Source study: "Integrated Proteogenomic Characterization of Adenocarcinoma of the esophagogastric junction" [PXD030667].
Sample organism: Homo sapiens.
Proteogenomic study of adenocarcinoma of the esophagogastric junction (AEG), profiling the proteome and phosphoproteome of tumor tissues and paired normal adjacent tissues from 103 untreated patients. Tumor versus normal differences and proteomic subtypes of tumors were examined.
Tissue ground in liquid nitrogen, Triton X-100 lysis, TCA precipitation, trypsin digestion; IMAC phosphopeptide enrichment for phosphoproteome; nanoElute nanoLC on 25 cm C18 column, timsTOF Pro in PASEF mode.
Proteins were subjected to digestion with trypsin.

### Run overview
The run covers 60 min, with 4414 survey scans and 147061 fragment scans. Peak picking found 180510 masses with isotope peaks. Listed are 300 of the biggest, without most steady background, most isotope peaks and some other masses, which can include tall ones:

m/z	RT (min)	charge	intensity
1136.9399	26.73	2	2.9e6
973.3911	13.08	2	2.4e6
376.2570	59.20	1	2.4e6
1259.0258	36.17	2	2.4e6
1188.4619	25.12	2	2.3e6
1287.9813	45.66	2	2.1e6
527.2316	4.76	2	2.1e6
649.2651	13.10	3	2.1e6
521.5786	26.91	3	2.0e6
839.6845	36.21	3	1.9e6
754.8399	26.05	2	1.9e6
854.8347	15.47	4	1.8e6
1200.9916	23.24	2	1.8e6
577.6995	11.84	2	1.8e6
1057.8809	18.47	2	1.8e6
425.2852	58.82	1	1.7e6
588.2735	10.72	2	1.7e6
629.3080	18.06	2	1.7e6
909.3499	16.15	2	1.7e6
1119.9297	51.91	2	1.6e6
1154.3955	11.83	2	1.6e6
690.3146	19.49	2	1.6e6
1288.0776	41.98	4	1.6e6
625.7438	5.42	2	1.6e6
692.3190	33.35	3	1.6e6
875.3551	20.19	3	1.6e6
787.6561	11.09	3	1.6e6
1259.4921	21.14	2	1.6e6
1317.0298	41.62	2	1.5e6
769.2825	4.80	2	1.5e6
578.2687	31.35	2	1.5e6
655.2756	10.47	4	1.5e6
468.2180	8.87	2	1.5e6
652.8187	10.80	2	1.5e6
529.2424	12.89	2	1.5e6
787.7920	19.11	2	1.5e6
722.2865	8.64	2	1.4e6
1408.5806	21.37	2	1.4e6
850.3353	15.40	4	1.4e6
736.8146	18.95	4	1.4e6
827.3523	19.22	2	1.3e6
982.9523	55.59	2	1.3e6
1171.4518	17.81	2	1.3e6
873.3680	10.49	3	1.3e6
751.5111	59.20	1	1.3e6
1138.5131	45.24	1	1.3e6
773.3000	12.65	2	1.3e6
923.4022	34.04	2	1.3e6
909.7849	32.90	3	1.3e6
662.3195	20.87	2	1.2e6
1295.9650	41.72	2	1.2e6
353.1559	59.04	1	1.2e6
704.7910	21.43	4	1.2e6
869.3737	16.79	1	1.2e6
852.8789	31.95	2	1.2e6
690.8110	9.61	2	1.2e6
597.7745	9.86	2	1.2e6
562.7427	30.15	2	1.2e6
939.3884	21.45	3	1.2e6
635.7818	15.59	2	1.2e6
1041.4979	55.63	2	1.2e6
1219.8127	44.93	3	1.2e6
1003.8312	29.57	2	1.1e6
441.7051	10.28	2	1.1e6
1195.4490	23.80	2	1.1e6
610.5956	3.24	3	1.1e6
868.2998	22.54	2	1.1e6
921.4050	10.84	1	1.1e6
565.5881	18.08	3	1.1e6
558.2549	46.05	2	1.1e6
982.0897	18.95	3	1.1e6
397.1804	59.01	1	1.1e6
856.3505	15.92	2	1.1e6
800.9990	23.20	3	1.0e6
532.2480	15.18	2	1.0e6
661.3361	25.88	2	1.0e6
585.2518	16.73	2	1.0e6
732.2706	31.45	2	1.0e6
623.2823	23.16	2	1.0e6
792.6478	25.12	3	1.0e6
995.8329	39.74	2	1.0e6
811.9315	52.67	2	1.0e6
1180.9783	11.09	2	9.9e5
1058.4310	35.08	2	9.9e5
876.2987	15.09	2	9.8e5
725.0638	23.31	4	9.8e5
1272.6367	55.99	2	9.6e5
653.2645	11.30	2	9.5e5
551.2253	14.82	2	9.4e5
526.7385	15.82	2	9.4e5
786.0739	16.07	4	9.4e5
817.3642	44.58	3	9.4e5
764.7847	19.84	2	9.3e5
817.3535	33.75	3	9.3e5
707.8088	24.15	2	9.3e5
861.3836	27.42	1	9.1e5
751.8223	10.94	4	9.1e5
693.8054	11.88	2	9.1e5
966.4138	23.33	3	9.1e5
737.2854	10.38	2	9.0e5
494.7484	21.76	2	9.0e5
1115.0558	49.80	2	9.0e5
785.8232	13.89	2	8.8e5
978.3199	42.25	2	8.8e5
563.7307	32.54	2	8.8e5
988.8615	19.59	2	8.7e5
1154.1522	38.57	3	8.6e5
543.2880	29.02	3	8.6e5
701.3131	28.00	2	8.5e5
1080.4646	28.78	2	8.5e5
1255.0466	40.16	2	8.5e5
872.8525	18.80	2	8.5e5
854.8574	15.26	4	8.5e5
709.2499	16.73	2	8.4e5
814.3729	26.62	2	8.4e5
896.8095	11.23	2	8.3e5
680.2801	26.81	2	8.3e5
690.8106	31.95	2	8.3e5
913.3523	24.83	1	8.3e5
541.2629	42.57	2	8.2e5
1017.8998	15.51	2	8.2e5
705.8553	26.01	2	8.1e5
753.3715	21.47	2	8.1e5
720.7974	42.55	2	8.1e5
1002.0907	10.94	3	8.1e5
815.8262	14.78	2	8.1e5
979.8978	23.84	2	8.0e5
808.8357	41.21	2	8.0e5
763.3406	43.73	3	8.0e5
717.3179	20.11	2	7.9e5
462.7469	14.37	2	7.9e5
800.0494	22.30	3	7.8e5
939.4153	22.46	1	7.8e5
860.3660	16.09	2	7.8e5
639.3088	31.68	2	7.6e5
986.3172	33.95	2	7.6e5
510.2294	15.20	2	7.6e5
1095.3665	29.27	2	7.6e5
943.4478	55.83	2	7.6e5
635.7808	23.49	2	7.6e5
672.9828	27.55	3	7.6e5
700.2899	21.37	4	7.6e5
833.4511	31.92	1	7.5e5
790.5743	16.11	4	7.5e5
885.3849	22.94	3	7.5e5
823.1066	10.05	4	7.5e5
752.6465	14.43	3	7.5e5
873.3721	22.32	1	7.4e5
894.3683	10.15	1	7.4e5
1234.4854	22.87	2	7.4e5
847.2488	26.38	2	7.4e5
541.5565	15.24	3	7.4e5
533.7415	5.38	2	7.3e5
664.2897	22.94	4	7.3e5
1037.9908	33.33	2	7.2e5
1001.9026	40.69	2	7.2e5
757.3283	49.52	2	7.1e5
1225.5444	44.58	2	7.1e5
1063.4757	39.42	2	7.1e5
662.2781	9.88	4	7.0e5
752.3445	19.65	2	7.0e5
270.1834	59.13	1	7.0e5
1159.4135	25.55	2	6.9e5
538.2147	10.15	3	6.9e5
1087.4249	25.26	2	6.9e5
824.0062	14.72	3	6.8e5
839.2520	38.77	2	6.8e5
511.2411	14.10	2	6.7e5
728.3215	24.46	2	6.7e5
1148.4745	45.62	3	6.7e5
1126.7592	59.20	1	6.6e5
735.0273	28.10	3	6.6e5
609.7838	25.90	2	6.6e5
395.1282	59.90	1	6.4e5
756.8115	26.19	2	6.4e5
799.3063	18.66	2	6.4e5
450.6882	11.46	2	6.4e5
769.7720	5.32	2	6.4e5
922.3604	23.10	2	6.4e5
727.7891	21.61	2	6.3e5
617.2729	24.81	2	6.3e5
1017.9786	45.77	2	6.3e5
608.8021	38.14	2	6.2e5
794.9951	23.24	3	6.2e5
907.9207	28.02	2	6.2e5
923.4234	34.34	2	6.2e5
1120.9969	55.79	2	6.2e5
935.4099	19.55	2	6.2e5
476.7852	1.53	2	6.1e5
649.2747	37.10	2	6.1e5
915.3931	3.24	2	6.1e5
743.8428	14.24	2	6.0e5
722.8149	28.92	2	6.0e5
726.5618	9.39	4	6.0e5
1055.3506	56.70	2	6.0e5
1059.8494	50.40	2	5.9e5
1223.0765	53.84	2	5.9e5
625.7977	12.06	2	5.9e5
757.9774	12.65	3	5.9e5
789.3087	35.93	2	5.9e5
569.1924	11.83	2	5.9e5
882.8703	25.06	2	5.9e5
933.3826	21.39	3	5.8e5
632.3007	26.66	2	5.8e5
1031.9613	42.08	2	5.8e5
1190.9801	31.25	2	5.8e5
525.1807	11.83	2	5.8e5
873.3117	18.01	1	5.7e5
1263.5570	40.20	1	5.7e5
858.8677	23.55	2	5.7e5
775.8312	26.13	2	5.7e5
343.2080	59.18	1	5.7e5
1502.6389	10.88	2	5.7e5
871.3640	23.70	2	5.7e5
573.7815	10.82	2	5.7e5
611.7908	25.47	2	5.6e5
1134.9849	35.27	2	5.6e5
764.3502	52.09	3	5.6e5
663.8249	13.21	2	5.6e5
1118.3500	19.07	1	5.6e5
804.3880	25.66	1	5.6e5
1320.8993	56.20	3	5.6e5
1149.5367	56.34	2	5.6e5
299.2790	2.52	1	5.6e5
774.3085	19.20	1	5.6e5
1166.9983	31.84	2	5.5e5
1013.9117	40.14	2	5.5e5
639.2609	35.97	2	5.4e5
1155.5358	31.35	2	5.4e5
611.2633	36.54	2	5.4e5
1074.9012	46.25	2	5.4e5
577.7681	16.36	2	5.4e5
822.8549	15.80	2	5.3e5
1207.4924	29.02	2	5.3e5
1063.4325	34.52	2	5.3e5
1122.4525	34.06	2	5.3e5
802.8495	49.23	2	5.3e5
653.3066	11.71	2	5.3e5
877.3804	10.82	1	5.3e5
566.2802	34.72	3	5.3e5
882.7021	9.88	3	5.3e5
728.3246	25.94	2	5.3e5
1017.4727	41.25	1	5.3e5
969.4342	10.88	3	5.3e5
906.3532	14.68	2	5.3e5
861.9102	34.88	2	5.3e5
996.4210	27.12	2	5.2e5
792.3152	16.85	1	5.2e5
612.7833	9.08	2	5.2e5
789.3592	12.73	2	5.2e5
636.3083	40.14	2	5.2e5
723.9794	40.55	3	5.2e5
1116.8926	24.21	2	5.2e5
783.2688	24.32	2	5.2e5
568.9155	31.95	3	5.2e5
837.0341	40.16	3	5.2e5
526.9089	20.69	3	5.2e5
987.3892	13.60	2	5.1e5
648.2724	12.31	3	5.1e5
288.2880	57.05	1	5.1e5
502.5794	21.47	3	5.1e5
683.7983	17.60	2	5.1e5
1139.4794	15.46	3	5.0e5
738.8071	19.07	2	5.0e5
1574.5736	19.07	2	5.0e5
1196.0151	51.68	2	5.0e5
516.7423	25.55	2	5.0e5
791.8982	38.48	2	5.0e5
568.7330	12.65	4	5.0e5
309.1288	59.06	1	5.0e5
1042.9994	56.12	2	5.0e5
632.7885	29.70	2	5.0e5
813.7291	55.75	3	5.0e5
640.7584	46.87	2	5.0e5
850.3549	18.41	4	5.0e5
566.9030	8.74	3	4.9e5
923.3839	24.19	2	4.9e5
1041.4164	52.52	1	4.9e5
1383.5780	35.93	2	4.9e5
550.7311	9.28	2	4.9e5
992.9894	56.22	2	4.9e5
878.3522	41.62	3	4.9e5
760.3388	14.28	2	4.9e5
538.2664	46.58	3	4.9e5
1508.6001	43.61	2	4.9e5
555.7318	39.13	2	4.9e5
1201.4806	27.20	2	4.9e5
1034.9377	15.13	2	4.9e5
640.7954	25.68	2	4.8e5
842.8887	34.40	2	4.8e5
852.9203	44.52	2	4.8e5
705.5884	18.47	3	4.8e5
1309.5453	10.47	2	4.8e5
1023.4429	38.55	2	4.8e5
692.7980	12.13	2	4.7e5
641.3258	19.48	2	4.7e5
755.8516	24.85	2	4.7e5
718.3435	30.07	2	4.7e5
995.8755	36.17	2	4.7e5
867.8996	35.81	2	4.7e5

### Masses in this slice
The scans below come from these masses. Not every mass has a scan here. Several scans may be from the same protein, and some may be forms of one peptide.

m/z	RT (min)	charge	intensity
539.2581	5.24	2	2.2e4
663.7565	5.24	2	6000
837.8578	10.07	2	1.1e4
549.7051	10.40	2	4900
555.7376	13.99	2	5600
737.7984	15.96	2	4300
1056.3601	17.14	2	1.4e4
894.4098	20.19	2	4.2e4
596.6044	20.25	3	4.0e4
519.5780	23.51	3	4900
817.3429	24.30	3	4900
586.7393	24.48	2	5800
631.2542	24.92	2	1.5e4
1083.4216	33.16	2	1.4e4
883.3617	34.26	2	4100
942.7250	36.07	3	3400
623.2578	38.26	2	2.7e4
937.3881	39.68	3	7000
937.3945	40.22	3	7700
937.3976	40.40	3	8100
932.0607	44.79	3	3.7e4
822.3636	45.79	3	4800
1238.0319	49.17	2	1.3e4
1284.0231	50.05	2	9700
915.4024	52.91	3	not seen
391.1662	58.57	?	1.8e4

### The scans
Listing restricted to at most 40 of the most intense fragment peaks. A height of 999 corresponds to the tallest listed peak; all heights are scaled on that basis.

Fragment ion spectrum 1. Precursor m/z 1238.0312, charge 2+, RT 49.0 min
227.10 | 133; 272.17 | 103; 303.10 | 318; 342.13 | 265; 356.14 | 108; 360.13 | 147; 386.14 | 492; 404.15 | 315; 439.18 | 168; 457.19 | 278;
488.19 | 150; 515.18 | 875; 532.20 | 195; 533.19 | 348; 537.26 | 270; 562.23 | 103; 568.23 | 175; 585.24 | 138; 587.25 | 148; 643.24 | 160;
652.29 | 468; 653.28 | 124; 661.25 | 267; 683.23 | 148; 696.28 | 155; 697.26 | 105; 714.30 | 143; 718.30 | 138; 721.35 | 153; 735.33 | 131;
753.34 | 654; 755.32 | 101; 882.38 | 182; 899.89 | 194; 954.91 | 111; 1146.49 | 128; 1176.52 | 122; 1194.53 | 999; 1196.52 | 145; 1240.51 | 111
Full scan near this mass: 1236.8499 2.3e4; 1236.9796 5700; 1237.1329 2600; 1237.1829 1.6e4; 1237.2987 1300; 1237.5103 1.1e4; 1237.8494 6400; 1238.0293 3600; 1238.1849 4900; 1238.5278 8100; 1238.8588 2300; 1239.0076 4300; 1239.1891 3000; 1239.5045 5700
Putative IDs: unidentified

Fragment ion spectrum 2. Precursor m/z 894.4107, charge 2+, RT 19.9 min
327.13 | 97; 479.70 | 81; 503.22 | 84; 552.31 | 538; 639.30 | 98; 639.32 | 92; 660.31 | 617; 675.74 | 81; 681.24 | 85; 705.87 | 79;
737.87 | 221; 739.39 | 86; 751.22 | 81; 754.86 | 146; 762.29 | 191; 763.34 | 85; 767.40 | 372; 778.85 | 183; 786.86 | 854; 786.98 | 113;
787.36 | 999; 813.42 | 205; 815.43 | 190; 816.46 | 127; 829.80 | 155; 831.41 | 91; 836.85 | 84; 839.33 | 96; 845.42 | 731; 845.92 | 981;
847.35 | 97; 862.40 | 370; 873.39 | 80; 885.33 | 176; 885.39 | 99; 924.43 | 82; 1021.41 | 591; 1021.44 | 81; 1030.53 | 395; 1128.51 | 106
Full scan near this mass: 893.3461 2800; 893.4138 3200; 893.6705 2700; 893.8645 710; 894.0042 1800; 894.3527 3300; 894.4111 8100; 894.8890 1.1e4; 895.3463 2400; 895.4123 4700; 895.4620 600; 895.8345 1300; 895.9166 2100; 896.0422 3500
Putative IDs: {"TNPPTQKPPS[Phospho]PPM[Oxidation]SGR": "fairly high, 90%"}
Ion assignments: 639.30 is y11²⁺, 639.32 is b6, 660.31 is y6, 737.87 is y14-H3PO4²⁺, 754.86 is y14-CH4SO²⁺, 767.40 is b7, 778.85 is b14²⁺, 786.86 is y14²⁺, 787.36 is y14²⁺ isotope, 845.42 is precursor-H3PO4²⁺, 845.92 is precursor-H3PO4²⁺ isotope, 885.39 is precursor-H2O²⁺, 1021.41 is y9, 1030.53 is b10-H3PO4, 1128.51 is b10

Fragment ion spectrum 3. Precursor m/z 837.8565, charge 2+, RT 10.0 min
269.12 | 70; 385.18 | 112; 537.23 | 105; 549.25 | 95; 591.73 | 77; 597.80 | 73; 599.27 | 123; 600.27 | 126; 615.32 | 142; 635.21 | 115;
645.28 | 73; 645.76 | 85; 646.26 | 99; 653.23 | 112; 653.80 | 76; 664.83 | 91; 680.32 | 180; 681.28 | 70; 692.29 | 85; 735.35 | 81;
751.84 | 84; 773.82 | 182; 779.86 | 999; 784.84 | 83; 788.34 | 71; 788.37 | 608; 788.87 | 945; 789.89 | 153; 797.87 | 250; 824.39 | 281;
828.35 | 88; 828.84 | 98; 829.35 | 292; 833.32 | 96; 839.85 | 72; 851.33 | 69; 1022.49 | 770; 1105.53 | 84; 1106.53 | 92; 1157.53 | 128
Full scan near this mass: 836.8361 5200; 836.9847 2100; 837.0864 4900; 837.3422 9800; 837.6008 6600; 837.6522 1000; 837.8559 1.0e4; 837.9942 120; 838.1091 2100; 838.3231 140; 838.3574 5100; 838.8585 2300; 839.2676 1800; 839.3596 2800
Putative IDs: {"GAAGGAST[Phospho]PTPQHGEEK": "low, 60%", "GAAGGAS[Phospho]TPTPQHGEEK": "very low, 25%"}
Ion assignments (first sequence): 385.18 is b6, 599.27 is y5, 635.21 is b8-H2O, 645.76 is y11²⁺, 653.23 is b8, 681.28 is y12²⁺, 773.82 is y15²⁺, 788.87 is precursor-H3PO4²⁺, 824.39 is y7, 828.84 is precursor-H2O²⁺, 829.35 is precursor-NH3²⁺, 833.32 is b10-H2O, 851.33 is b10, 1022.49 is y9, 1105.53 is y10-H3PO4, 1106.53 is y10-H3PO4 isotope

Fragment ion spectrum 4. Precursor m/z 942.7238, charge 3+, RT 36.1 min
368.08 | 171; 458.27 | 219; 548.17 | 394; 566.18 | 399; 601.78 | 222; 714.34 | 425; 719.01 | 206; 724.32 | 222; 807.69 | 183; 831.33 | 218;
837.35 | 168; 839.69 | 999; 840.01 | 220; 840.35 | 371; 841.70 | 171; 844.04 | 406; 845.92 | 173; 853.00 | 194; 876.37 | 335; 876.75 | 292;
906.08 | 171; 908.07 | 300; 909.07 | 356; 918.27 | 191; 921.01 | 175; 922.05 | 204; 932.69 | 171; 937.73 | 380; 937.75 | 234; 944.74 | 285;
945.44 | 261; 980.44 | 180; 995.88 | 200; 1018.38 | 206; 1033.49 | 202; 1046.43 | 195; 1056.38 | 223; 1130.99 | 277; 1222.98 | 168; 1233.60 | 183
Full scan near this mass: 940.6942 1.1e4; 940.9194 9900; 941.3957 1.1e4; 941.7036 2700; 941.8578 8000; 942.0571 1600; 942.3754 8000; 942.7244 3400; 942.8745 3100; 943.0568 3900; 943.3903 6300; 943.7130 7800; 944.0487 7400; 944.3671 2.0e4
Putative IDs: {"AES[Phospho]PTPGM[Oxidation]AQGM[Oxidation]EPGAGQEGAMFVHAR": "low, 55%"}
Ion assignments: 368.08 is b3, 548.17 is b5-H2O, 566.18 is b5, 601.78 is y11²⁺, 714.34 is y14²⁺, 840.35 is b9-H3PO4, 980.44 is y19²⁺, 1130.99 is y22²⁺

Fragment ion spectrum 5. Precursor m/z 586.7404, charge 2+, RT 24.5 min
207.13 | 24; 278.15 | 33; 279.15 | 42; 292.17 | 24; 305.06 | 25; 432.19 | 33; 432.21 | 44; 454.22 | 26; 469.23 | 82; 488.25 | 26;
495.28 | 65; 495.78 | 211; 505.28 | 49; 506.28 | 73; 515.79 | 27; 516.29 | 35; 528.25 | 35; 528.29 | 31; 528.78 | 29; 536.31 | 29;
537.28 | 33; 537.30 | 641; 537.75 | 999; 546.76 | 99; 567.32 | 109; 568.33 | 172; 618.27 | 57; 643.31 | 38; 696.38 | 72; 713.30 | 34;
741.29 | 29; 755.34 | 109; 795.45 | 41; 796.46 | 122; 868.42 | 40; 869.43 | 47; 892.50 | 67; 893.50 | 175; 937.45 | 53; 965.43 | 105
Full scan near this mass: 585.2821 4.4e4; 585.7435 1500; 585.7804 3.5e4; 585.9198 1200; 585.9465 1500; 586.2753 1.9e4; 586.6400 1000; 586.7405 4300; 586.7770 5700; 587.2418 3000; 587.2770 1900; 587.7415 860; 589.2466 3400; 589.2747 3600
Putative IDs: {"HS[Phospho]IHWPC[Carbamidomethyl]R": "high, 99%"}
Ion assignments: 305.06 is b2, 432.21 is y3, 469.23 is y7-H3PO4²⁺, 537.75 is precursor-H3PO4²⁺, 618.27 is y4, 643.31 is b5-H3PO4, 713.30 is a5, 741.29 is b5, 755.34 is y5, 868.42 is y6, 937.45 is y7-H3PO4

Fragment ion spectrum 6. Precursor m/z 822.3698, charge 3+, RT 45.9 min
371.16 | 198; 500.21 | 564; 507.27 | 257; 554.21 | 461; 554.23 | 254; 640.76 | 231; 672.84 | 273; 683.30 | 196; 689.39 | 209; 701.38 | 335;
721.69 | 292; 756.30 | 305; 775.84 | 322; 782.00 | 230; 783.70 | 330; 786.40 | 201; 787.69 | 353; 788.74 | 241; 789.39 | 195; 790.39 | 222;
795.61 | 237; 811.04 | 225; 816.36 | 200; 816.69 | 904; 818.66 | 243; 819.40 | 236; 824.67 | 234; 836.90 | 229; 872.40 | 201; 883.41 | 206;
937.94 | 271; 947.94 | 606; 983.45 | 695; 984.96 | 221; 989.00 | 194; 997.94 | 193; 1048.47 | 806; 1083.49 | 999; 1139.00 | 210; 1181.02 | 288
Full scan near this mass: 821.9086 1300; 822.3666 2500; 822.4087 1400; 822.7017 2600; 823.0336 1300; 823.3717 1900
Putative IDs: {"NGQAEAEEATEQTHIS[Phospho]PNAIFK": "fairly high, 85%"}
Ion assignments: 371.16 is b4, 500.21 is b5, 554.21 is b6-NH3, 689.39 is y6, 816.36 is precursor-H2O³⁺, 816.69 is precursor-NH3³⁺, 883.41 is y15²⁺, 947.94 is y16²⁺, 983.45 is y17²⁺, 1083.49 is y19²⁺, 1139.00 is y20-NH3²⁺

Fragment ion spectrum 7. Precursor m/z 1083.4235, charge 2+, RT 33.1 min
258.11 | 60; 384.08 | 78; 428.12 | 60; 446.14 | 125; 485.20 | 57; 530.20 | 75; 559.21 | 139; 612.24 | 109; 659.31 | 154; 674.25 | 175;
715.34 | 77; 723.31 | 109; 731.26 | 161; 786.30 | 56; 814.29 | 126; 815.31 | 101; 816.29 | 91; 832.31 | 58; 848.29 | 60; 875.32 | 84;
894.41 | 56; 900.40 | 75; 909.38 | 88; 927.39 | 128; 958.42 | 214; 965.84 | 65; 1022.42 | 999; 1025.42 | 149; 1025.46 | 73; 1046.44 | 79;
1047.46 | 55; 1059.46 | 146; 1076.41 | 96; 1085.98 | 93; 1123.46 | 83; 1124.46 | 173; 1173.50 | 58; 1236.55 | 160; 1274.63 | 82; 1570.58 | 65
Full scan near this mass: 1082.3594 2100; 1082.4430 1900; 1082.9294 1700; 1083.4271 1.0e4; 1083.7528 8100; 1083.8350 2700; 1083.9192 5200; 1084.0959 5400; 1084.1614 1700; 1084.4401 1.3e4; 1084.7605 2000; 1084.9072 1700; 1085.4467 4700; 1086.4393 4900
Putative IDs: {"S[Phospho]SEC[Carbamidomethyl]LDGTLTPSDGQSM[Oxidation]ER": "medium, 75%", "SS[Phospho]EC[Carbamidomethyl]LDGTLTPSDGQSM[Oxidation]ER": "very low, 20%"}
Ion assignments (first sequence): 384.08 is b3, 446.14 is b4-H3PO4, 485.20 is PSDGQ internal, 559.21 is b5-H3PO4, 659.31 is y6-CH4SO, 674.25 is b6-H3PO4, 723.31 is y6, 731.26 is b7-H3PO4, 832.31 is b8-H3PO4, 958.42 is y9-CH4SO, 1022.42 is y9, 1046.44 is b10-H3PO4, 1059.46 is y10-CH4SO, 1123.46 is y10, 1236.55 is y11

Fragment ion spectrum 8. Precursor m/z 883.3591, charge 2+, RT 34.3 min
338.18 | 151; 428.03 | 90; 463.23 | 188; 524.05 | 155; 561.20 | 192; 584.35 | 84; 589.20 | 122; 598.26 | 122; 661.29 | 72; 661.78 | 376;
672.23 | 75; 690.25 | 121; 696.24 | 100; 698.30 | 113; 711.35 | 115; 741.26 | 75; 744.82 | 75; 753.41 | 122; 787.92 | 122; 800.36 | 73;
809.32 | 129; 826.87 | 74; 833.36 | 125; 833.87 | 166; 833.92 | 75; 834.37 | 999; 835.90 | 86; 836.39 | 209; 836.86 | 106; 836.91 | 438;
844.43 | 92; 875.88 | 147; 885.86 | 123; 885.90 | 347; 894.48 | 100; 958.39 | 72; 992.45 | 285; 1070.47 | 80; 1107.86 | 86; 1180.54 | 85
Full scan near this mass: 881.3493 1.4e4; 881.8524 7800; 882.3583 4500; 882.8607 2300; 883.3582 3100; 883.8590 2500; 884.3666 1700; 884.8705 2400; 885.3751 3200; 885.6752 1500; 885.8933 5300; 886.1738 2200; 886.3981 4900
Putative IDs: {"S[Phospho]LYHDISGDTSGDYR": "fairly high, 90%"}
Ion assignments: 338.18 is y2, 598.26 is b5-H3PO4, 661.78 is y12²⁺, 696.24 is b5, 698.30 is y6, 711.35 is b6-H3PO4, 809.32 is b6, 834.37 is precursor-H3PO4²⁺, 1070.47 is y10

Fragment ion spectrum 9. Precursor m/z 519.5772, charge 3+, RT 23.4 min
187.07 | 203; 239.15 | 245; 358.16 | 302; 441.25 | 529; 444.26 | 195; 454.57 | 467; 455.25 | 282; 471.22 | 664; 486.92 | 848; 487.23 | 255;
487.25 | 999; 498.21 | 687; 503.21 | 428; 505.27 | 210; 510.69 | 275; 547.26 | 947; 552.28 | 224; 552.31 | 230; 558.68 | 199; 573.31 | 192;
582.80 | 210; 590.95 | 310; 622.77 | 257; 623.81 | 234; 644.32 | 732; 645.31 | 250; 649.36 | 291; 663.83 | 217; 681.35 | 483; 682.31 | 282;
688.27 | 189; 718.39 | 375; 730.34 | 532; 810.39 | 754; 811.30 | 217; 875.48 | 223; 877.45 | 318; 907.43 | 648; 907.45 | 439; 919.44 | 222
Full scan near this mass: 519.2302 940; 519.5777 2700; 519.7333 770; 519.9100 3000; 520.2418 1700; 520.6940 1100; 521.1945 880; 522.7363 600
Putative IDs: {"PPTQKPPS[Phospho]PPMSGR": "fairly high, 90%"}
Ion assignments: 486.92 is precursor-H3PO4³⁺, 487.25 is precursor-H3PO4³⁺ isotope, 503.21 is y9²⁺, 505.27 is b10-H3PO4²⁺, 547.26 is y5, 552.31 is b5, 622.77 is y11-NH3²⁺, 644.32 is y6, 649.36 is b6, 681.35 is y13-H3PO4²⁺, 730.34 is y13²⁺, 810.39 is y8-H3PO4, 907.43 is y9-H3PO4

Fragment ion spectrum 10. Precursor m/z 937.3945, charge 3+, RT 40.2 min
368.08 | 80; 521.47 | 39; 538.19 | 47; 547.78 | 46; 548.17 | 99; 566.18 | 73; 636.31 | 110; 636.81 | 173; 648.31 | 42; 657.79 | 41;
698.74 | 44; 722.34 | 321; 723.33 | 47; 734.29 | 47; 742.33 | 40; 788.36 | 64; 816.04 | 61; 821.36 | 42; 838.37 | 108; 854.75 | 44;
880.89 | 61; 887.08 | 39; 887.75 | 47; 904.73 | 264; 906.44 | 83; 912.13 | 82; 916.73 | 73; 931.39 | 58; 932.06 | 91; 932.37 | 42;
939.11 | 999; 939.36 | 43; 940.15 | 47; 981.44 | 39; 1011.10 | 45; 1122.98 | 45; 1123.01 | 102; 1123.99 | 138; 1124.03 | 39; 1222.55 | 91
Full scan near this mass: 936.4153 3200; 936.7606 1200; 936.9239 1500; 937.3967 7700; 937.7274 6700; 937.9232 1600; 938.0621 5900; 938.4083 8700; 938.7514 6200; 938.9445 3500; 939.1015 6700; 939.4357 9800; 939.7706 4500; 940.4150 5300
Putative IDs: {"AES[Phospho]PTPGMAQGMEPGAGQEGAM[Oxidation]FVHAR": "low, 55%"}
Ion assignments: 368.08 is b3, 538.19 is a5, 548.17 is b5-H2O, 566.18 is b5, 722.34 is y14²⁺, 880.89 is y17²⁺, 904.73 is precursor-H3PO4³⁺, 931.39 is precursor-H2O³⁺

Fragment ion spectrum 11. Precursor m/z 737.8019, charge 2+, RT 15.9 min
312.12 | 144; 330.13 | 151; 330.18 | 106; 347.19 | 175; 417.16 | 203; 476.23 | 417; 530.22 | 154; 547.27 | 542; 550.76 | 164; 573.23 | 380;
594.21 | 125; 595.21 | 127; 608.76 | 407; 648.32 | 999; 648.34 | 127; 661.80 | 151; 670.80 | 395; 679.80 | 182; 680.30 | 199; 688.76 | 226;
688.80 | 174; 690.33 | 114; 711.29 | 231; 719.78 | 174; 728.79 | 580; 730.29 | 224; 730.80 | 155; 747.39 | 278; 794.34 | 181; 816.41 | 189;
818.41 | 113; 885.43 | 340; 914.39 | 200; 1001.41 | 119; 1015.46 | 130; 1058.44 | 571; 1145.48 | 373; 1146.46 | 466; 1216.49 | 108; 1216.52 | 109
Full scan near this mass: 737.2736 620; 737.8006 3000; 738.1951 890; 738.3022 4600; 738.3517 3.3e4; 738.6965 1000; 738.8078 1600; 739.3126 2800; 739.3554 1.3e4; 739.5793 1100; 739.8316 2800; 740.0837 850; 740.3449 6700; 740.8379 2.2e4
Putative IDs: {"EEASGSS[Phospho]VTAEEAK": "high, 98%"}
Ion assignments: 312.12 is b3-H2O, 330.13 is b3, 347.19 is y3, 417.16 is b4, 476.23 is y4, 547.27 is y5, 573.23 is y11²⁺, 608.76 is y12²⁺, 648.32 is y6, 688.80 is precursor-H3PO4²⁺, 728.79 is precursor-H2O²⁺, 747.39 is y7, 816.41 is y8-H3PO4, 914.39 is y8, 1001.41 is y9, 1058.44 is y10, 1145.48 is y11, 1216.52 is y12

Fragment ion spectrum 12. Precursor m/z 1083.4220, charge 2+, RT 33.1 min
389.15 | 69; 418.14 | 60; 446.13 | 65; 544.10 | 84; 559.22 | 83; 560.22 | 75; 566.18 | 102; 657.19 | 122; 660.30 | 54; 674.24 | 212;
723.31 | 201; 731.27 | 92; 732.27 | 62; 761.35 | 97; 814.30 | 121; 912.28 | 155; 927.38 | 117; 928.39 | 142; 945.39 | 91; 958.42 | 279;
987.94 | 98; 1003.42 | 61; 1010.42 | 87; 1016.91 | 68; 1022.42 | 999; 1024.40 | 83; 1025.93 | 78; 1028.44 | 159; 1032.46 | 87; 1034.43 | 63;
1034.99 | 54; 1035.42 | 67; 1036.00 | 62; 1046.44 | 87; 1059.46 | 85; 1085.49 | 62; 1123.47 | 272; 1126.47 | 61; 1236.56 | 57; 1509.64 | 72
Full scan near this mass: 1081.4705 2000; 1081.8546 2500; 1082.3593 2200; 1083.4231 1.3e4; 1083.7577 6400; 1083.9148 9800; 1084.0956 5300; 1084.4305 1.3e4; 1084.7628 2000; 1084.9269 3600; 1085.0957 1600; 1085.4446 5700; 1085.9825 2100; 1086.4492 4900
Putative IDs: {"SS[Phospho]EC[Carbamidomethyl]LDGTLTPSDGQSM[Oxidation]ER": "low, 50%", "S[Phospho]SEC[Carbamidomethyl]LDGTLTPSDGQSM[Oxidation]ER": "low, 40%"}
Ion assignments (first sequence): 389.15 is C[Carbamidomethyl]LD internal, 446.13 is b4-H3PO4, 544.10 is b4, 559.22 is b5-H3PO4, 657.19 is b5, 660.30 is y12-H2O²⁺, 674.24 is b6-H3PO4, 723.31 is y6, 731.27 is b7-H3PO4, 912.28 is b8-H2O, 945.39 is b9-H3PO4, 958.42 is y9-CH4SO, 1022.42 is y9, 1034.43 is precursor-H3PO4²⁺, 1046.44 is b10-H3PO4, 1059.46 is y10-CH4SO, 1123.47 is y10, 1236.56 is y11, 1509.64 is y14

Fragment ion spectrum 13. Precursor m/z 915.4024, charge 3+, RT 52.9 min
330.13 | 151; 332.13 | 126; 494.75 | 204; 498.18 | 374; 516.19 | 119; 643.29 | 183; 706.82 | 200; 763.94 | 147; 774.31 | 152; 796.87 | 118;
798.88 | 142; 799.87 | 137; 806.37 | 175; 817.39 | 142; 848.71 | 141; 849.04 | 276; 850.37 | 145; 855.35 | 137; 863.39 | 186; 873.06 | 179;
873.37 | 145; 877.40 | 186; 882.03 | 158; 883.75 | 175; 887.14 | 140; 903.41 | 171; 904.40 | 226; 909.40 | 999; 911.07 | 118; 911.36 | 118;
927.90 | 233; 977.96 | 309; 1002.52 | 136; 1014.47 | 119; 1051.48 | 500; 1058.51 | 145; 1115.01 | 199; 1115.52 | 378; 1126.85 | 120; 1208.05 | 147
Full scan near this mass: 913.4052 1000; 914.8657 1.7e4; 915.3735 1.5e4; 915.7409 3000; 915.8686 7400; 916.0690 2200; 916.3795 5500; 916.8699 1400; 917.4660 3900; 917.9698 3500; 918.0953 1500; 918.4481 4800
Putative IDs: {"EAEGEQFVEEALEKS[Phospho]PC[Carbamidomethyl]QTDVLR": "medium, 80%", "EAEGEQFVEEALEKSPC[Carbamidomethyl]QT[Phospho]DVLR": "very low, 5%"}
Ion assignments (first sequence): 330.13 is b3, 494.75 is y8²⁺, 498.18 is b5-H2O, 516.19 is b5, 706.82 is y11²⁺, 798.88 is y13²⁺, 848.71 is y21³⁺, 849.04 is y21³⁺ isotope, 863.39 is y14²⁺, 873.37 is b8-NH3, 909.40 is precursor-H2O³⁺, 927.90 is y15²⁺, 1115.01 is y18²⁺, 1208.05 is y20²⁺

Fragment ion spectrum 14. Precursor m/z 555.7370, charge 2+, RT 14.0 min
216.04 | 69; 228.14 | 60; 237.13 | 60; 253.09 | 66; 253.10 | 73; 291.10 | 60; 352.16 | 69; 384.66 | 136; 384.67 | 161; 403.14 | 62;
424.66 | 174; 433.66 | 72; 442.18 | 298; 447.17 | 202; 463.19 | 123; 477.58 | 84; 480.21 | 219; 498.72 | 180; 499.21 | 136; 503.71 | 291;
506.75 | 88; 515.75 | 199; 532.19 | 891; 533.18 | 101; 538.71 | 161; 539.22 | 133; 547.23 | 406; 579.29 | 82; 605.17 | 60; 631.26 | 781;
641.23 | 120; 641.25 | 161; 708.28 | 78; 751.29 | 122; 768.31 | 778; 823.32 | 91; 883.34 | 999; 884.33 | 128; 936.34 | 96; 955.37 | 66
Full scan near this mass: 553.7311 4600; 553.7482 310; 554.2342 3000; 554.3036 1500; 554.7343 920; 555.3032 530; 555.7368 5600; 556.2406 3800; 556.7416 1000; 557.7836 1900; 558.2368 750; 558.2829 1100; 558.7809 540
Putative IDs: {"NLDHVY[Phospho]NR": "high, 99%"}
Ion assignments: 228.14 is b2, 253.09 is DH internal, 352.16 is DHV internal, 384.66 is y5²⁺, 403.14 is b6-NH3²⁺, 433.66 is y6-NH3²⁺, 442.18 is y6²⁺, 463.19 is b4-NH3, 480.21 is b4, 498.72 is y7²⁺, 506.75 is precursor-H3PO4²⁺, 532.19 is y3, 547.23 is precursor-NH3²⁺, 579.29 is b5, 631.26 is y4, 751.29 is y5-NH3, 768.31 is y5, 883.34 is y6, 936.34 is b7

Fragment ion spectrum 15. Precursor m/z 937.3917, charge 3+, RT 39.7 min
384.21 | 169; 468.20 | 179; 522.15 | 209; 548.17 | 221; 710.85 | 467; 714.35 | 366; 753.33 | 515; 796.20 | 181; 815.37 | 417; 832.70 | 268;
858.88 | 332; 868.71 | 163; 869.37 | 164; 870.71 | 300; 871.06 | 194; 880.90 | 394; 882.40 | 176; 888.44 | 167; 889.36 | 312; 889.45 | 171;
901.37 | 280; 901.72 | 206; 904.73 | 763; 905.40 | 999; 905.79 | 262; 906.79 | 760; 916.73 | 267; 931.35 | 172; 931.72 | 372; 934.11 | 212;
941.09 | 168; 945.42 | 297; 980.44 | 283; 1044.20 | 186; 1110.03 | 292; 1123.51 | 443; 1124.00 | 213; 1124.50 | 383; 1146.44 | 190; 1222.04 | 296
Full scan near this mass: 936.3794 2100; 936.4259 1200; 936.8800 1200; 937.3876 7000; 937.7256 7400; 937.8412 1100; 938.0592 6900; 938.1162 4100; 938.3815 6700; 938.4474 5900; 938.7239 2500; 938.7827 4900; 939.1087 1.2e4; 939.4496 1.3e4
Putative IDs: {"AES[Phospho]PTPGMAQGM[Oxidation]EPGAGQEGAMFVHAR": "low, 50%", "AESPT[Phospho]PGMAQGM[Oxidation]EPGAGQEGAMFVHAR": "very low, 5%"}
Ion assignments (first sequence): 468.20 is b5-H3PO4, 548.17 is b5-H2O, 714.35 is y14²⁺, 753.33 is b8-H3PO4, 880.90 is y17²⁺, 888.44 is y8, 889.45 is y8 isotope, 904.73 is precursor-H3PO4³⁺, 931.72 is precursor-NH3³⁺, 980.44 is y19²⁺, 1222.04 is y24²⁺

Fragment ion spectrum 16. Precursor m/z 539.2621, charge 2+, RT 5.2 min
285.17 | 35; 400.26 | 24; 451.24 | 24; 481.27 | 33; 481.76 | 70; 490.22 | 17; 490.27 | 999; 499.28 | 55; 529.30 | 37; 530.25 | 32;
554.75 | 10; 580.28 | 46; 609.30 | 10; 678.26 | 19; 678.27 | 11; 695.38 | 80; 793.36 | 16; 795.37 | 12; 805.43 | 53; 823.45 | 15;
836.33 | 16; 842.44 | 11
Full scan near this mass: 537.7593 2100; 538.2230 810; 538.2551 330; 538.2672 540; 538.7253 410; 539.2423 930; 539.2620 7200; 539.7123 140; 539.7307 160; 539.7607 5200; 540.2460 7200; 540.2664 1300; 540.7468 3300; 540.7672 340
Putative IDs: {"RQPS[Phospho]EPKR": "high, 99%"}
Ion assignments: 285.17 is b2, 400.26 is y3, 451.24 is b4-H3PO4, 490.27 is precursor-H3PO4²⁺, 529.30 is y4, 530.25 is precursor-H2O²⁺, 580.28 is b5-H3PO4, 678.26 is b5, 695.38 is y6-H3PO4, 793.36 is y6, 805.43 is b7-H3PO4, 823.45 is y7-H3PO4

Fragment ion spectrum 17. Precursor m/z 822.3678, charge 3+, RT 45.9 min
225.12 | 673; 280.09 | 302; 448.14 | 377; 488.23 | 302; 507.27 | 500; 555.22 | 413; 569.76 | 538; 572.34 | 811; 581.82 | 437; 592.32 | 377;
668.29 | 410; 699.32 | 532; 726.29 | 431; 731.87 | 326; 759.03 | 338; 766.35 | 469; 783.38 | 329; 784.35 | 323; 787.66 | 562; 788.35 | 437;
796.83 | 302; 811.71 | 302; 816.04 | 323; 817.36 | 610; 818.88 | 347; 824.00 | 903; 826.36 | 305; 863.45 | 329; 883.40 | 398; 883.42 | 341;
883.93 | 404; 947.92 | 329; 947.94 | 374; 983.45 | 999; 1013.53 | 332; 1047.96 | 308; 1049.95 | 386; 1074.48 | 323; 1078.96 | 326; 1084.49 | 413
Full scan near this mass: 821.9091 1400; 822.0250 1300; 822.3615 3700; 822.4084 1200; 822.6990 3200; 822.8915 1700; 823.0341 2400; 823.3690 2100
Same precursor as scan 6 and at about the same time. Recurring here: that scan's y15²⁺, y16²⁺ and y17²⁺.
Putative IDs: {"NGQAEAEEATEQTHIS[Phospho]PNAIFK": "fairly high, 85%"}
Ion assignments: 783.38 is y13²⁺, 883.42 is y15²⁺, 883.93 is y15²⁺ isotope, 947.94 is y16²⁺, 983.45 is y17²⁺, 1074.48 is y19-H2O²⁺

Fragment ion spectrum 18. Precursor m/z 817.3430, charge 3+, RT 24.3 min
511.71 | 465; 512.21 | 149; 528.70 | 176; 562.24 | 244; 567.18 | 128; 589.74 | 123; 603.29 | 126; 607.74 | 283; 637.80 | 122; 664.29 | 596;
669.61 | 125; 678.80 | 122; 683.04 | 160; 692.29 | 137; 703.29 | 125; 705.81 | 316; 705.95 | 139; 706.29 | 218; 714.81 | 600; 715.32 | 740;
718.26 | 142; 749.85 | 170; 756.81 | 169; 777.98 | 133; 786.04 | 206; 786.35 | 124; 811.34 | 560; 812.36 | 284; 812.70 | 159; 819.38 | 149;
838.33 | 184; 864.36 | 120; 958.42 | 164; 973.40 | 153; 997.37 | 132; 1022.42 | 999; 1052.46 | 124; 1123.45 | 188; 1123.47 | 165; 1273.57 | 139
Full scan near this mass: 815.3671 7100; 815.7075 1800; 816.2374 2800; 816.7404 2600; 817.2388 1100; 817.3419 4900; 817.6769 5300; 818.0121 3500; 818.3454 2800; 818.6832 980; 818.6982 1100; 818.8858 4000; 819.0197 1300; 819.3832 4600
Putative IDs: {"KRSS[Phospho]EC[Carbamidomethyl]LDGTLTPSDGQSM[Oxidation]ER": "low, 45%", "KRS[Phospho]SEC[Carbamidomethyl]LDGTLTPSDGQSM[Oxidation]ER": "low, 40%"}
Ion assignments (first sequence): 511.71 is y9²⁺, 528.70 is b8²⁺, 562.24 is y10²⁺, 607.74 is b10²⁺, 664.29 is b11²⁺, 705.81 is b12-H2O²⁺, 706.29 is y6-NH3, 714.81 is b12²⁺, 811.34 is precursor-H2O³⁺, 838.33 is y7, 864.36 is b15²⁺, 958.42 is y9-CH4SO, 1022.42 is y9, 1123.47 is y10

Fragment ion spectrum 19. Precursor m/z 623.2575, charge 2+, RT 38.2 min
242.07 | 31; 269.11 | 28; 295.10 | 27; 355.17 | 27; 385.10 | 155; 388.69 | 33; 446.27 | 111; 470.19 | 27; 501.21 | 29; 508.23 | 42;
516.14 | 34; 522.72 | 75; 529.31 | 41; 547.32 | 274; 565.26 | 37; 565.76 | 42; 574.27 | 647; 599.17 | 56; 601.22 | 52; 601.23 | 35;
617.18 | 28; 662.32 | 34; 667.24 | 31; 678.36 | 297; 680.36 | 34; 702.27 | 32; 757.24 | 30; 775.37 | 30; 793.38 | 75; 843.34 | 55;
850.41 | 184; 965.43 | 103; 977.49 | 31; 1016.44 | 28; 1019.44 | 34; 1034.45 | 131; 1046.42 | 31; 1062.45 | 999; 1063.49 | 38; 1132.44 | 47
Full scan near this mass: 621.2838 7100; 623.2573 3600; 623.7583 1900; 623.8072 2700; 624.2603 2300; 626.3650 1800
Putative IDs: {"LS[Phospho]DGDMTSALR": "high, 99%"}
Ion assignments: 388.69 is y7-NH3²⁺, 446.27 is y4, 470.19 is b5-H3PO4, 529.31 is y5-H2O, 547.32 is y5, 574.27 is precursor-H3PO4²⁺, 601.23 is b6-H3PO4, 678.36 is y6, 702.27 is b7-H3PO4, 775.37 is y7-H2O, 793.38 is y7, 850.41 is y8, 965.43 is y9, 1034.45 is y10-H3PO4, 1132.44 is y10

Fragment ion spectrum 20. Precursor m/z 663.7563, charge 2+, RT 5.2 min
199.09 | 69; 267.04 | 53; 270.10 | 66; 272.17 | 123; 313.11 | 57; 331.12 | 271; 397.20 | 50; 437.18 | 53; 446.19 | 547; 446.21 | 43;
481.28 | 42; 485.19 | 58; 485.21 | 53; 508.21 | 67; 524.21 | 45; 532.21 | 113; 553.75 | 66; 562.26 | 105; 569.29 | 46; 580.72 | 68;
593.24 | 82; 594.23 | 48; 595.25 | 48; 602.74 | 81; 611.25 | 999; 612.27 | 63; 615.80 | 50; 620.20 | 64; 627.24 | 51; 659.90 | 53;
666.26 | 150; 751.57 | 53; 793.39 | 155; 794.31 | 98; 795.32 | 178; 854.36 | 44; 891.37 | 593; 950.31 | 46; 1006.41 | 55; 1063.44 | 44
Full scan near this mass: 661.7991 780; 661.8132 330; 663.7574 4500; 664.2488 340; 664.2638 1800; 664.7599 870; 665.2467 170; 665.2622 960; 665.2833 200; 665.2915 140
Putative IDs: none found

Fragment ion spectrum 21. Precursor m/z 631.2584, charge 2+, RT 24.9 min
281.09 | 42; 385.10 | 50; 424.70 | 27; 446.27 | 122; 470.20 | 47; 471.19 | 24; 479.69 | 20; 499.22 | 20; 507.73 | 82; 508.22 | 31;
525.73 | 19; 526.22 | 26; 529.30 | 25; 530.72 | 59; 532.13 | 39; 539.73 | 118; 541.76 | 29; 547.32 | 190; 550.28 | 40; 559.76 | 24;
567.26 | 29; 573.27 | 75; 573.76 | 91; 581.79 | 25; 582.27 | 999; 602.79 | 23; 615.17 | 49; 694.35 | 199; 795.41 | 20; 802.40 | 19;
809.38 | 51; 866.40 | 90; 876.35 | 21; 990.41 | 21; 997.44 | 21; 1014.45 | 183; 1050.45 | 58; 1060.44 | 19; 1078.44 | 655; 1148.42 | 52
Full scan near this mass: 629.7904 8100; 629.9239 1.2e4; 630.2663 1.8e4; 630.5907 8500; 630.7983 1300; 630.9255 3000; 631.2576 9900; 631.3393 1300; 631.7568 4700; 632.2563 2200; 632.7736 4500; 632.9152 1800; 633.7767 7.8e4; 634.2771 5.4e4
Compared with scan 19, this peptide measures about 16.00 Da heavier. Recurring here: scan 19's y4 and y5. Shifted by that mass: that scan's y6 to 694.35, y7 to 809.38, y8 to 866.40, y10 to 1148.42.
Putative IDs: {"LS[Phospho]DGDM[Oxidation]TSALR": "high, 99%"}
Ion assignments: 281.09 is b2, 424.70 is y8-H2O²⁺, 446.27 is y4, 525.73 is y10-H3PO4²⁺, 529.30 is y5-H2O, 547.32 is y5, 582.27 is precursor-H3PO4²⁺, 694.35 is y6, 802.40 is y8-CH4SO, 809.38 is y7, 866.40 is y8, 1050.45 is y10-H3PO4, 1148.42 is y10

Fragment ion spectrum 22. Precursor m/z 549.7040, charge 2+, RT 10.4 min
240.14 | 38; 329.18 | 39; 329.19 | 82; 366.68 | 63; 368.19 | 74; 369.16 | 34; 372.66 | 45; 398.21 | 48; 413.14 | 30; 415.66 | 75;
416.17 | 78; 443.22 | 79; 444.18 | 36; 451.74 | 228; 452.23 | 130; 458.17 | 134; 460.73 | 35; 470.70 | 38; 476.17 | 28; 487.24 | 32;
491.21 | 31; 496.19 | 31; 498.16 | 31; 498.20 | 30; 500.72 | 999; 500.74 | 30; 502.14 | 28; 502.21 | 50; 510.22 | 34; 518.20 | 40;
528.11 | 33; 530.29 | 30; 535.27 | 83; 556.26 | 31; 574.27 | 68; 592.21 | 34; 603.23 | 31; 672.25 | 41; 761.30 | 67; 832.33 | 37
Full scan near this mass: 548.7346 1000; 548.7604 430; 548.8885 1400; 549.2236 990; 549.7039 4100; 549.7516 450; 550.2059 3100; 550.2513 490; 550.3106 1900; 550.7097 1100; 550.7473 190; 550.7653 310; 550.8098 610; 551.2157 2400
Putative IDs: {"LGS[Phospho]QHS[Phospho]PGR": "high, 99%"}
Ion assignments: 240.14 is b3-H3PO4, 329.19 is y3, 368.19 is b4-H3PO4, 398.21 is y4-H3PO4, 415.66 is y7-H3PO4²⁺, 444.18 is y8-H3PO4²⁺, 496.19 is y4, 500.72 is precursor-H3PO4²⁺, 535.27 is y5-H3PO4, 603.23 is b5, 672.25 is b6-H3PO4, 761.30 is y6

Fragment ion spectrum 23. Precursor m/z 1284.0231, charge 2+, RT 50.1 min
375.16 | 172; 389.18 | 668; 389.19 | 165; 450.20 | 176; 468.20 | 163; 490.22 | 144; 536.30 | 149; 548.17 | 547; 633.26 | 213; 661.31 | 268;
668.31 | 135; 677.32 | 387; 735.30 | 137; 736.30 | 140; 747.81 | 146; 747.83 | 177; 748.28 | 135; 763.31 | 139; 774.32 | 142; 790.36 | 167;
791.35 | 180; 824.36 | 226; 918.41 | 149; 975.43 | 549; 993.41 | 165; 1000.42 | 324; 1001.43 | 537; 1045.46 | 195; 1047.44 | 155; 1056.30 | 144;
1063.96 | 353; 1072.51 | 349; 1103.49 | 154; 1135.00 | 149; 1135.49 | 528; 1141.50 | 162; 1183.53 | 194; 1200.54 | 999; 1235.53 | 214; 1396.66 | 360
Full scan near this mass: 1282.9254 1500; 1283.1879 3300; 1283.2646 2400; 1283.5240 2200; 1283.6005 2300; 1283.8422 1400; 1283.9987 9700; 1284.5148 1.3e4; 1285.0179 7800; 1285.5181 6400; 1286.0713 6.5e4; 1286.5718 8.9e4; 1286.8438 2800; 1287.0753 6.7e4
Putative IDs: {"AES[Phospho]PTPGMAQGMEPGAGQEGAMFVH": "medium, 80%", "AESPT[Phospho]PGMAQGMEPGAGQEGAMFVH": "very low, 10%"}
Ion assignments (first sequence): 468.20 is b5-H3PO4, 548.17 is b5-H2O, 661.31 is y6, 790.36 is y7, 824.36 is b9-H3PO4, 918.41 is y8, 975.43 is y9, 1001.43 is y20²⁺, 1103.49 is y11, 1135.00 is y23-H3PO4²⁺, 1183.53 is y12-NH3, 1200.54 is y12

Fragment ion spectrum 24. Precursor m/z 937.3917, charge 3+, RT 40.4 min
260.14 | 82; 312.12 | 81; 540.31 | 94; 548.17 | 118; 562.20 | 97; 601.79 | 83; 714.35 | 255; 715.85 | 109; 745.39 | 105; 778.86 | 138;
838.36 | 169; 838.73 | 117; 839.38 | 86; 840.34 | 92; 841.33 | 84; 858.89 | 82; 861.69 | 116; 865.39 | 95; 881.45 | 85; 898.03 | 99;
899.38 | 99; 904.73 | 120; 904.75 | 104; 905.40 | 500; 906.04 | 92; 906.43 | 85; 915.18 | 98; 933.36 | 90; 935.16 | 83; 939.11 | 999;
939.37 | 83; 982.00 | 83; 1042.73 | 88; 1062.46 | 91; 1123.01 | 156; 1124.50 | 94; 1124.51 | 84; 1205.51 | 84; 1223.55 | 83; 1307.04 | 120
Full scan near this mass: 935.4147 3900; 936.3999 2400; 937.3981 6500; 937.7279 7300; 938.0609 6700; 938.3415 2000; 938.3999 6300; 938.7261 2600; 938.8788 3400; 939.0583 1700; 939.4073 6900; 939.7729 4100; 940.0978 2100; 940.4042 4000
Putative IDs: {"AES[Phospho]PTPGM[Oxidation]AQGMEPGAGQEGAMFVHAR": "very low, 30%", "AES[Phospho]PTPGMAQGM[Oxidation]EPGAGQEGAMFVHAR": "very low, 20%", "AESPT[Phospho]PGM[Oxidation]AQGMEPGAGQEGAMFVHAR": "very low, 10%"}
Ion assignments (first sequence): 548.17 is b5-H2O, 601.79 is y11²⁺, 714.35 is y14²⁺, 778.86 is y15²⁺, 840.34 is b9-H3PO4, 904.73 is precursor-H3PO4³⁺, 1123.01 is y22²⁺

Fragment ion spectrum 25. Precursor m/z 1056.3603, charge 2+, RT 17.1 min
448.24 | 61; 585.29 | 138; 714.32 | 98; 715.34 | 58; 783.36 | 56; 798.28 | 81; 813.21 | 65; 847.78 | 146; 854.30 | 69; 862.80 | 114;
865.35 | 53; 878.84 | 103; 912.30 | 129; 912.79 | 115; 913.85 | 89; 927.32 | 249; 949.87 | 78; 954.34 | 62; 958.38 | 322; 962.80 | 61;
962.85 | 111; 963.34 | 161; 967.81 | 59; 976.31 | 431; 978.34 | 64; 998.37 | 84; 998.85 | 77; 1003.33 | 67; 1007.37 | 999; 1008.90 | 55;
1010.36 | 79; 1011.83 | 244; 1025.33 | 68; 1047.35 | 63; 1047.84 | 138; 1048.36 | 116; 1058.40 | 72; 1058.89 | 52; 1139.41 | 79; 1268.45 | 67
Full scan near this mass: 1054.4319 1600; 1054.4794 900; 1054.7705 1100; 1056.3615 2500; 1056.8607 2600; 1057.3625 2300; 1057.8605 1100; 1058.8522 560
Putative IDs: {"RQYHES[Phospho]EEES[Phospho]EEEEAA": "fairly high, 95%"}
Ion assignments: 448.24 is b3, 585.29 is b4, 714.32 is b5, 783.36 is b6-H3PO4, 798.28 is b12-H3PO4²⁺, 862.80 is b13-H3PO4²⁺, 927.32 is b14-H3PO4²⁺, 962.85 is b15-H3PO4²⁺, 963.34 is b15-H3PO4²⁺ isotope, 967.81 is b14-NH3²⁺, 976.31 is b14²⁺, 1003.33 is b15-NH3²⁺, 1007.37 is precursor-H3PO4²⁺, 1010.36 is b7, 1011.83 is b15²⁺, 1047.35 is precursor-H2O²⁺, 1047.84 is precursor-NH3²⁺, 1139.41 is b8, 1268.45 is b9

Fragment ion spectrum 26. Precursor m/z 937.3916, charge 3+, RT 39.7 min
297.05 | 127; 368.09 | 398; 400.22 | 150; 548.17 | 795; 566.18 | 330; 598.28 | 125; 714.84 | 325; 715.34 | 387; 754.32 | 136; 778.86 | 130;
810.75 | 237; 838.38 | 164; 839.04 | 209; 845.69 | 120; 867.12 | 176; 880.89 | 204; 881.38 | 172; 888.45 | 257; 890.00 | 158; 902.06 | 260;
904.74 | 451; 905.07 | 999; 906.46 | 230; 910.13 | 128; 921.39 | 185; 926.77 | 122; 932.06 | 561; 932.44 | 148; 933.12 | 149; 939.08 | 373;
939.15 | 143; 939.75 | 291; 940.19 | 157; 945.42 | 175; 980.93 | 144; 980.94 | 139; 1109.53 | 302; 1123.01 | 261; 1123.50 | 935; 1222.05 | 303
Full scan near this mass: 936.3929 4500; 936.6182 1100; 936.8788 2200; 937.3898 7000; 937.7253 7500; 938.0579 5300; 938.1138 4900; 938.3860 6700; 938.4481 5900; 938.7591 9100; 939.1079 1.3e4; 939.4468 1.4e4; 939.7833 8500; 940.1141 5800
Putative IDs: {"AES[Phospho]PTPGMAQGM[Oxidation]EPGAGQEGAMFVHAR": "low, 55%"}
Ion assignments: 368.09 is b3, 548.17 is b5-H2O, 566.18 is b5, 778.86 is y15²⁺, 880.89 is y17²⁺, 888.45 is y8, 904.74 is precursor-H3PO4³⁺, 905.07 is precursor-H3PO4³⁺ isotope, 1123.01 is y22²⁺, 1222.05 is y24²⁺

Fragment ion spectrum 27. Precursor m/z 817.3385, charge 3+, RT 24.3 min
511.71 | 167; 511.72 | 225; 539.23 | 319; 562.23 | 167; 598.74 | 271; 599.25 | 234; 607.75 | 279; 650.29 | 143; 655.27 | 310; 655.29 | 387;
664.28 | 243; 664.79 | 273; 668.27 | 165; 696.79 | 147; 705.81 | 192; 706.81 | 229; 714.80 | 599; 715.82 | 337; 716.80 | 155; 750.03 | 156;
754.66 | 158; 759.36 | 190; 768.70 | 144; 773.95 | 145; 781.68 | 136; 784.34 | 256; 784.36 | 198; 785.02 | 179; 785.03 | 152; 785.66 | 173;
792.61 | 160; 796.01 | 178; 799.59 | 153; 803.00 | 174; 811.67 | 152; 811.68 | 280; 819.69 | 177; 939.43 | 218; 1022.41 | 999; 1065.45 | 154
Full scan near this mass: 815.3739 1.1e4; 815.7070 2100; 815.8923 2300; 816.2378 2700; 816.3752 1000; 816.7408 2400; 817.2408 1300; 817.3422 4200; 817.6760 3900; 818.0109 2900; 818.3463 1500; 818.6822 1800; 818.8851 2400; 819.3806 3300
Putative IDs: {"KRS[Phospho]SEC[Carbamidomethyl]LDGTLTPSDGQSM[Oxidation]ER": "low, 40%", "KRSS[Phospho]EC[Carbamidomethyl]LDGTLTPSDGQSM[Oxidation]ER": "very low, 30%", "KRSSEC[Carbamidomethyl]LDGT[Phospho]LTPSDGQSM[Oxidation]ER": "very low, 10%", "KRSSEC[Carbamidomethyl]LDGTLT[Phospho]PSDGQSM[Oxidation]ER": "very low, 5%"}
Ion assignments (first sequence): 511.72 is y9²⁺, 539.23 is b4, 562.23 is y10²⁺, 598.74 is b10-H2O²⁺, 607.75 is b10²⁺, 655.29 is b11-H2O²⁺, 668.27 is b5, 705.81 is b12-H2O²⁺, 714.80 is b12²⁺, 796.01 is precursor-CH4SO³⁺, 811.67 is precursor-NH3³⁺, 1022.41 is y9

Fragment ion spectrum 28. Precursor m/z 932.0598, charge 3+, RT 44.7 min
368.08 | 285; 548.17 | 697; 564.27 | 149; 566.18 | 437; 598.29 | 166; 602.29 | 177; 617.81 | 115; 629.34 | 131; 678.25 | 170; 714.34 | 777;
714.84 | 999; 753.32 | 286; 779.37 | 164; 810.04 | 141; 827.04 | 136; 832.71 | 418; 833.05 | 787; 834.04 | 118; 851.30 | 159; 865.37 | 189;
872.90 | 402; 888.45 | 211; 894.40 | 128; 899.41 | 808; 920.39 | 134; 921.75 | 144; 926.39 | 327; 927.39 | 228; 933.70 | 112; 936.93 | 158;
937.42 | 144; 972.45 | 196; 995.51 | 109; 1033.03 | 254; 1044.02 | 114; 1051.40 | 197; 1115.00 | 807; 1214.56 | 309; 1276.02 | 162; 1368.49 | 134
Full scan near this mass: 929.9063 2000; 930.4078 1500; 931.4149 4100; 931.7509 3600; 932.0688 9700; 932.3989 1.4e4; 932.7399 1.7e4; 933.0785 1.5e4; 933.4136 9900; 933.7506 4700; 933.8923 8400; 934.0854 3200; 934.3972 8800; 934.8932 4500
Putative IDs: {"AES[Phospho]PTPGMAQGMEPGAGQEGAMFVHAR": "medium, 80%", "AESPT[Phospho]PGMAQGMEPGAGQEGAMFVHAR": "very low, 10%"}
Ion assignments (first sequence): 368.08 is b3, 548.17 is b5-H2O, 564.27 is y10-H2O²⁺, 566.18 is b5, 629.34 is y5, 714.34 is y14²⁺, 714.84 is y14²⁺ isotope, 753.32 is b8-H3PO4, 851.30 is b8, 865.37 is y25³⁺, 872.90 is y17²⁺, 888.45 is y8, 899.41 is precursor-H3PO4³⁺, 926.39 is precursor-NH3³⁺, 936.93 is y18²⁺, 972.45 is y19²⁺, 1115.00 is y22²⁺

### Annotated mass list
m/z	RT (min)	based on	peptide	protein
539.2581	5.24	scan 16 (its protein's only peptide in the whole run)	RQPS[Phospho]EPKR	RAB22A (rests on one peptide)
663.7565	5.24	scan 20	unlabelled	-
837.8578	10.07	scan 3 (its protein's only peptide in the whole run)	GAAGGAST[Phospho]PTPQHGEEK (site uncertain)	LZTS3 (rests on one peptide)
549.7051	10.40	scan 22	LGS[Phospho]QHS[Phospho]PGR	ABI1
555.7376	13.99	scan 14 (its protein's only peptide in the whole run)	NLDHVY[Phospho]NR	CD37 (rests on one peptide)
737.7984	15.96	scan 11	EEASGSS[Phospho]VTAEEAK	XRCC5
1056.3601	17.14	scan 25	RQYHES[Phospho]EEES[Phospho]EEEEAA	EIF1AD
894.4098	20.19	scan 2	TNPPTQKPPS[Phospho]PPM[Oxidation]SGR	ABI1
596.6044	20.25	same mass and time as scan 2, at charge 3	TNPPTQKPPS[Phospho]PPM[Oxidation]SGR	ABI1
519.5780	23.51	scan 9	PPTQKPPS[Phospho]PPMSGR	ABI1
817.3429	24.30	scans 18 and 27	KRSS[Phospho]EC[Carbamidomethyl]LDGTLTPSDGQSM[Oxidation]ER (site uncertain)	MON1A
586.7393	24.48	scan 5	HS[Phospho]IHWPC[Carbamidomethyl]R	XRCC5
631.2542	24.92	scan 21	LS[Phospho]DGDM[Oxidation]TSALR	ATRIP
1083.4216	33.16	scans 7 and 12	S[Phospho]SEC[Carbamidomethyl]LDGTLTPSDGQSM[Oxidation]ER (site uncertain)	MON1A
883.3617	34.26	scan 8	S[Phospho]LYHDISGDTSGDYR	ANXA11
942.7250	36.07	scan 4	AES[Phospho]PTPGM[Oxidation]AQGM[Oxidation]EPGAGQEGAMFVHAR (uncertain)	MON1A, if the peptide is right
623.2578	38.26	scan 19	LS[Phospho]DGDMTSALR	ATRIP
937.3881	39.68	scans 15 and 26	AES[Phospho]PTPGMAQGM[Oxidation]EPGAGQEGAMFVHAR (uncertain)	MON1A, if the peptide is right
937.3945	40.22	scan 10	AES[Phospho]PTPGMAQGMEPGAGQEGAM[Oxidation]FVHAR (uncertain)	MON1A, if the peptide is right
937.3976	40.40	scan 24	AES[Phospho]PTPGM[Oxidation]AQGMEPGAGQEGAMFVHAR (only a guess)	MON1A, if the peptide is right
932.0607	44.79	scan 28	AES[Phospho]PTPGMAQGMEPGAGQEGAMFVHAR (site uncertain)	MON1A
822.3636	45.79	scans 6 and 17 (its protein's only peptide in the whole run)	NGQAEAEEATEQTHIS[Phospho]PNAIFK	SOX9 (rests on one peptide)
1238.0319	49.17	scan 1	unlabelled	-
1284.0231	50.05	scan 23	AES[Phospho]PTPGMAQGMEPGAGQEGAMFVH (site uncertain)	MON1A
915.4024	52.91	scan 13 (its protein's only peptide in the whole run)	EAEGEQFVEEALEKS[Phospho]PC[Carbamidomethyl]QTDVLR (site uncertain)	IFIT3 (rests on one peptide)
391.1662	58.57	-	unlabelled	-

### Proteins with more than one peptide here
- Scans 2, 9 and 22: 3 peptides of Abl interactor 1 (ABI1, Q8IZP0). These scans cover residues 174-189 and 220-228 of its 508 residues.
- Scans 5 and 11: 2 peptides of X-ray repair cross-complementing protein 5 (XRCC5, P13010). These scans cover residues 243-250 and 689-702 of its 732 residues.
- Scans 7, 12, 18, 23, 27 and 28: 4 peptides of Vacuolar fusion protein MON1 homolog A (MON1A, Q86VX9). These scans cover residues 105-152 of its 652 residues. Scans 4, 10, 15, 24 and 26 may belong here too.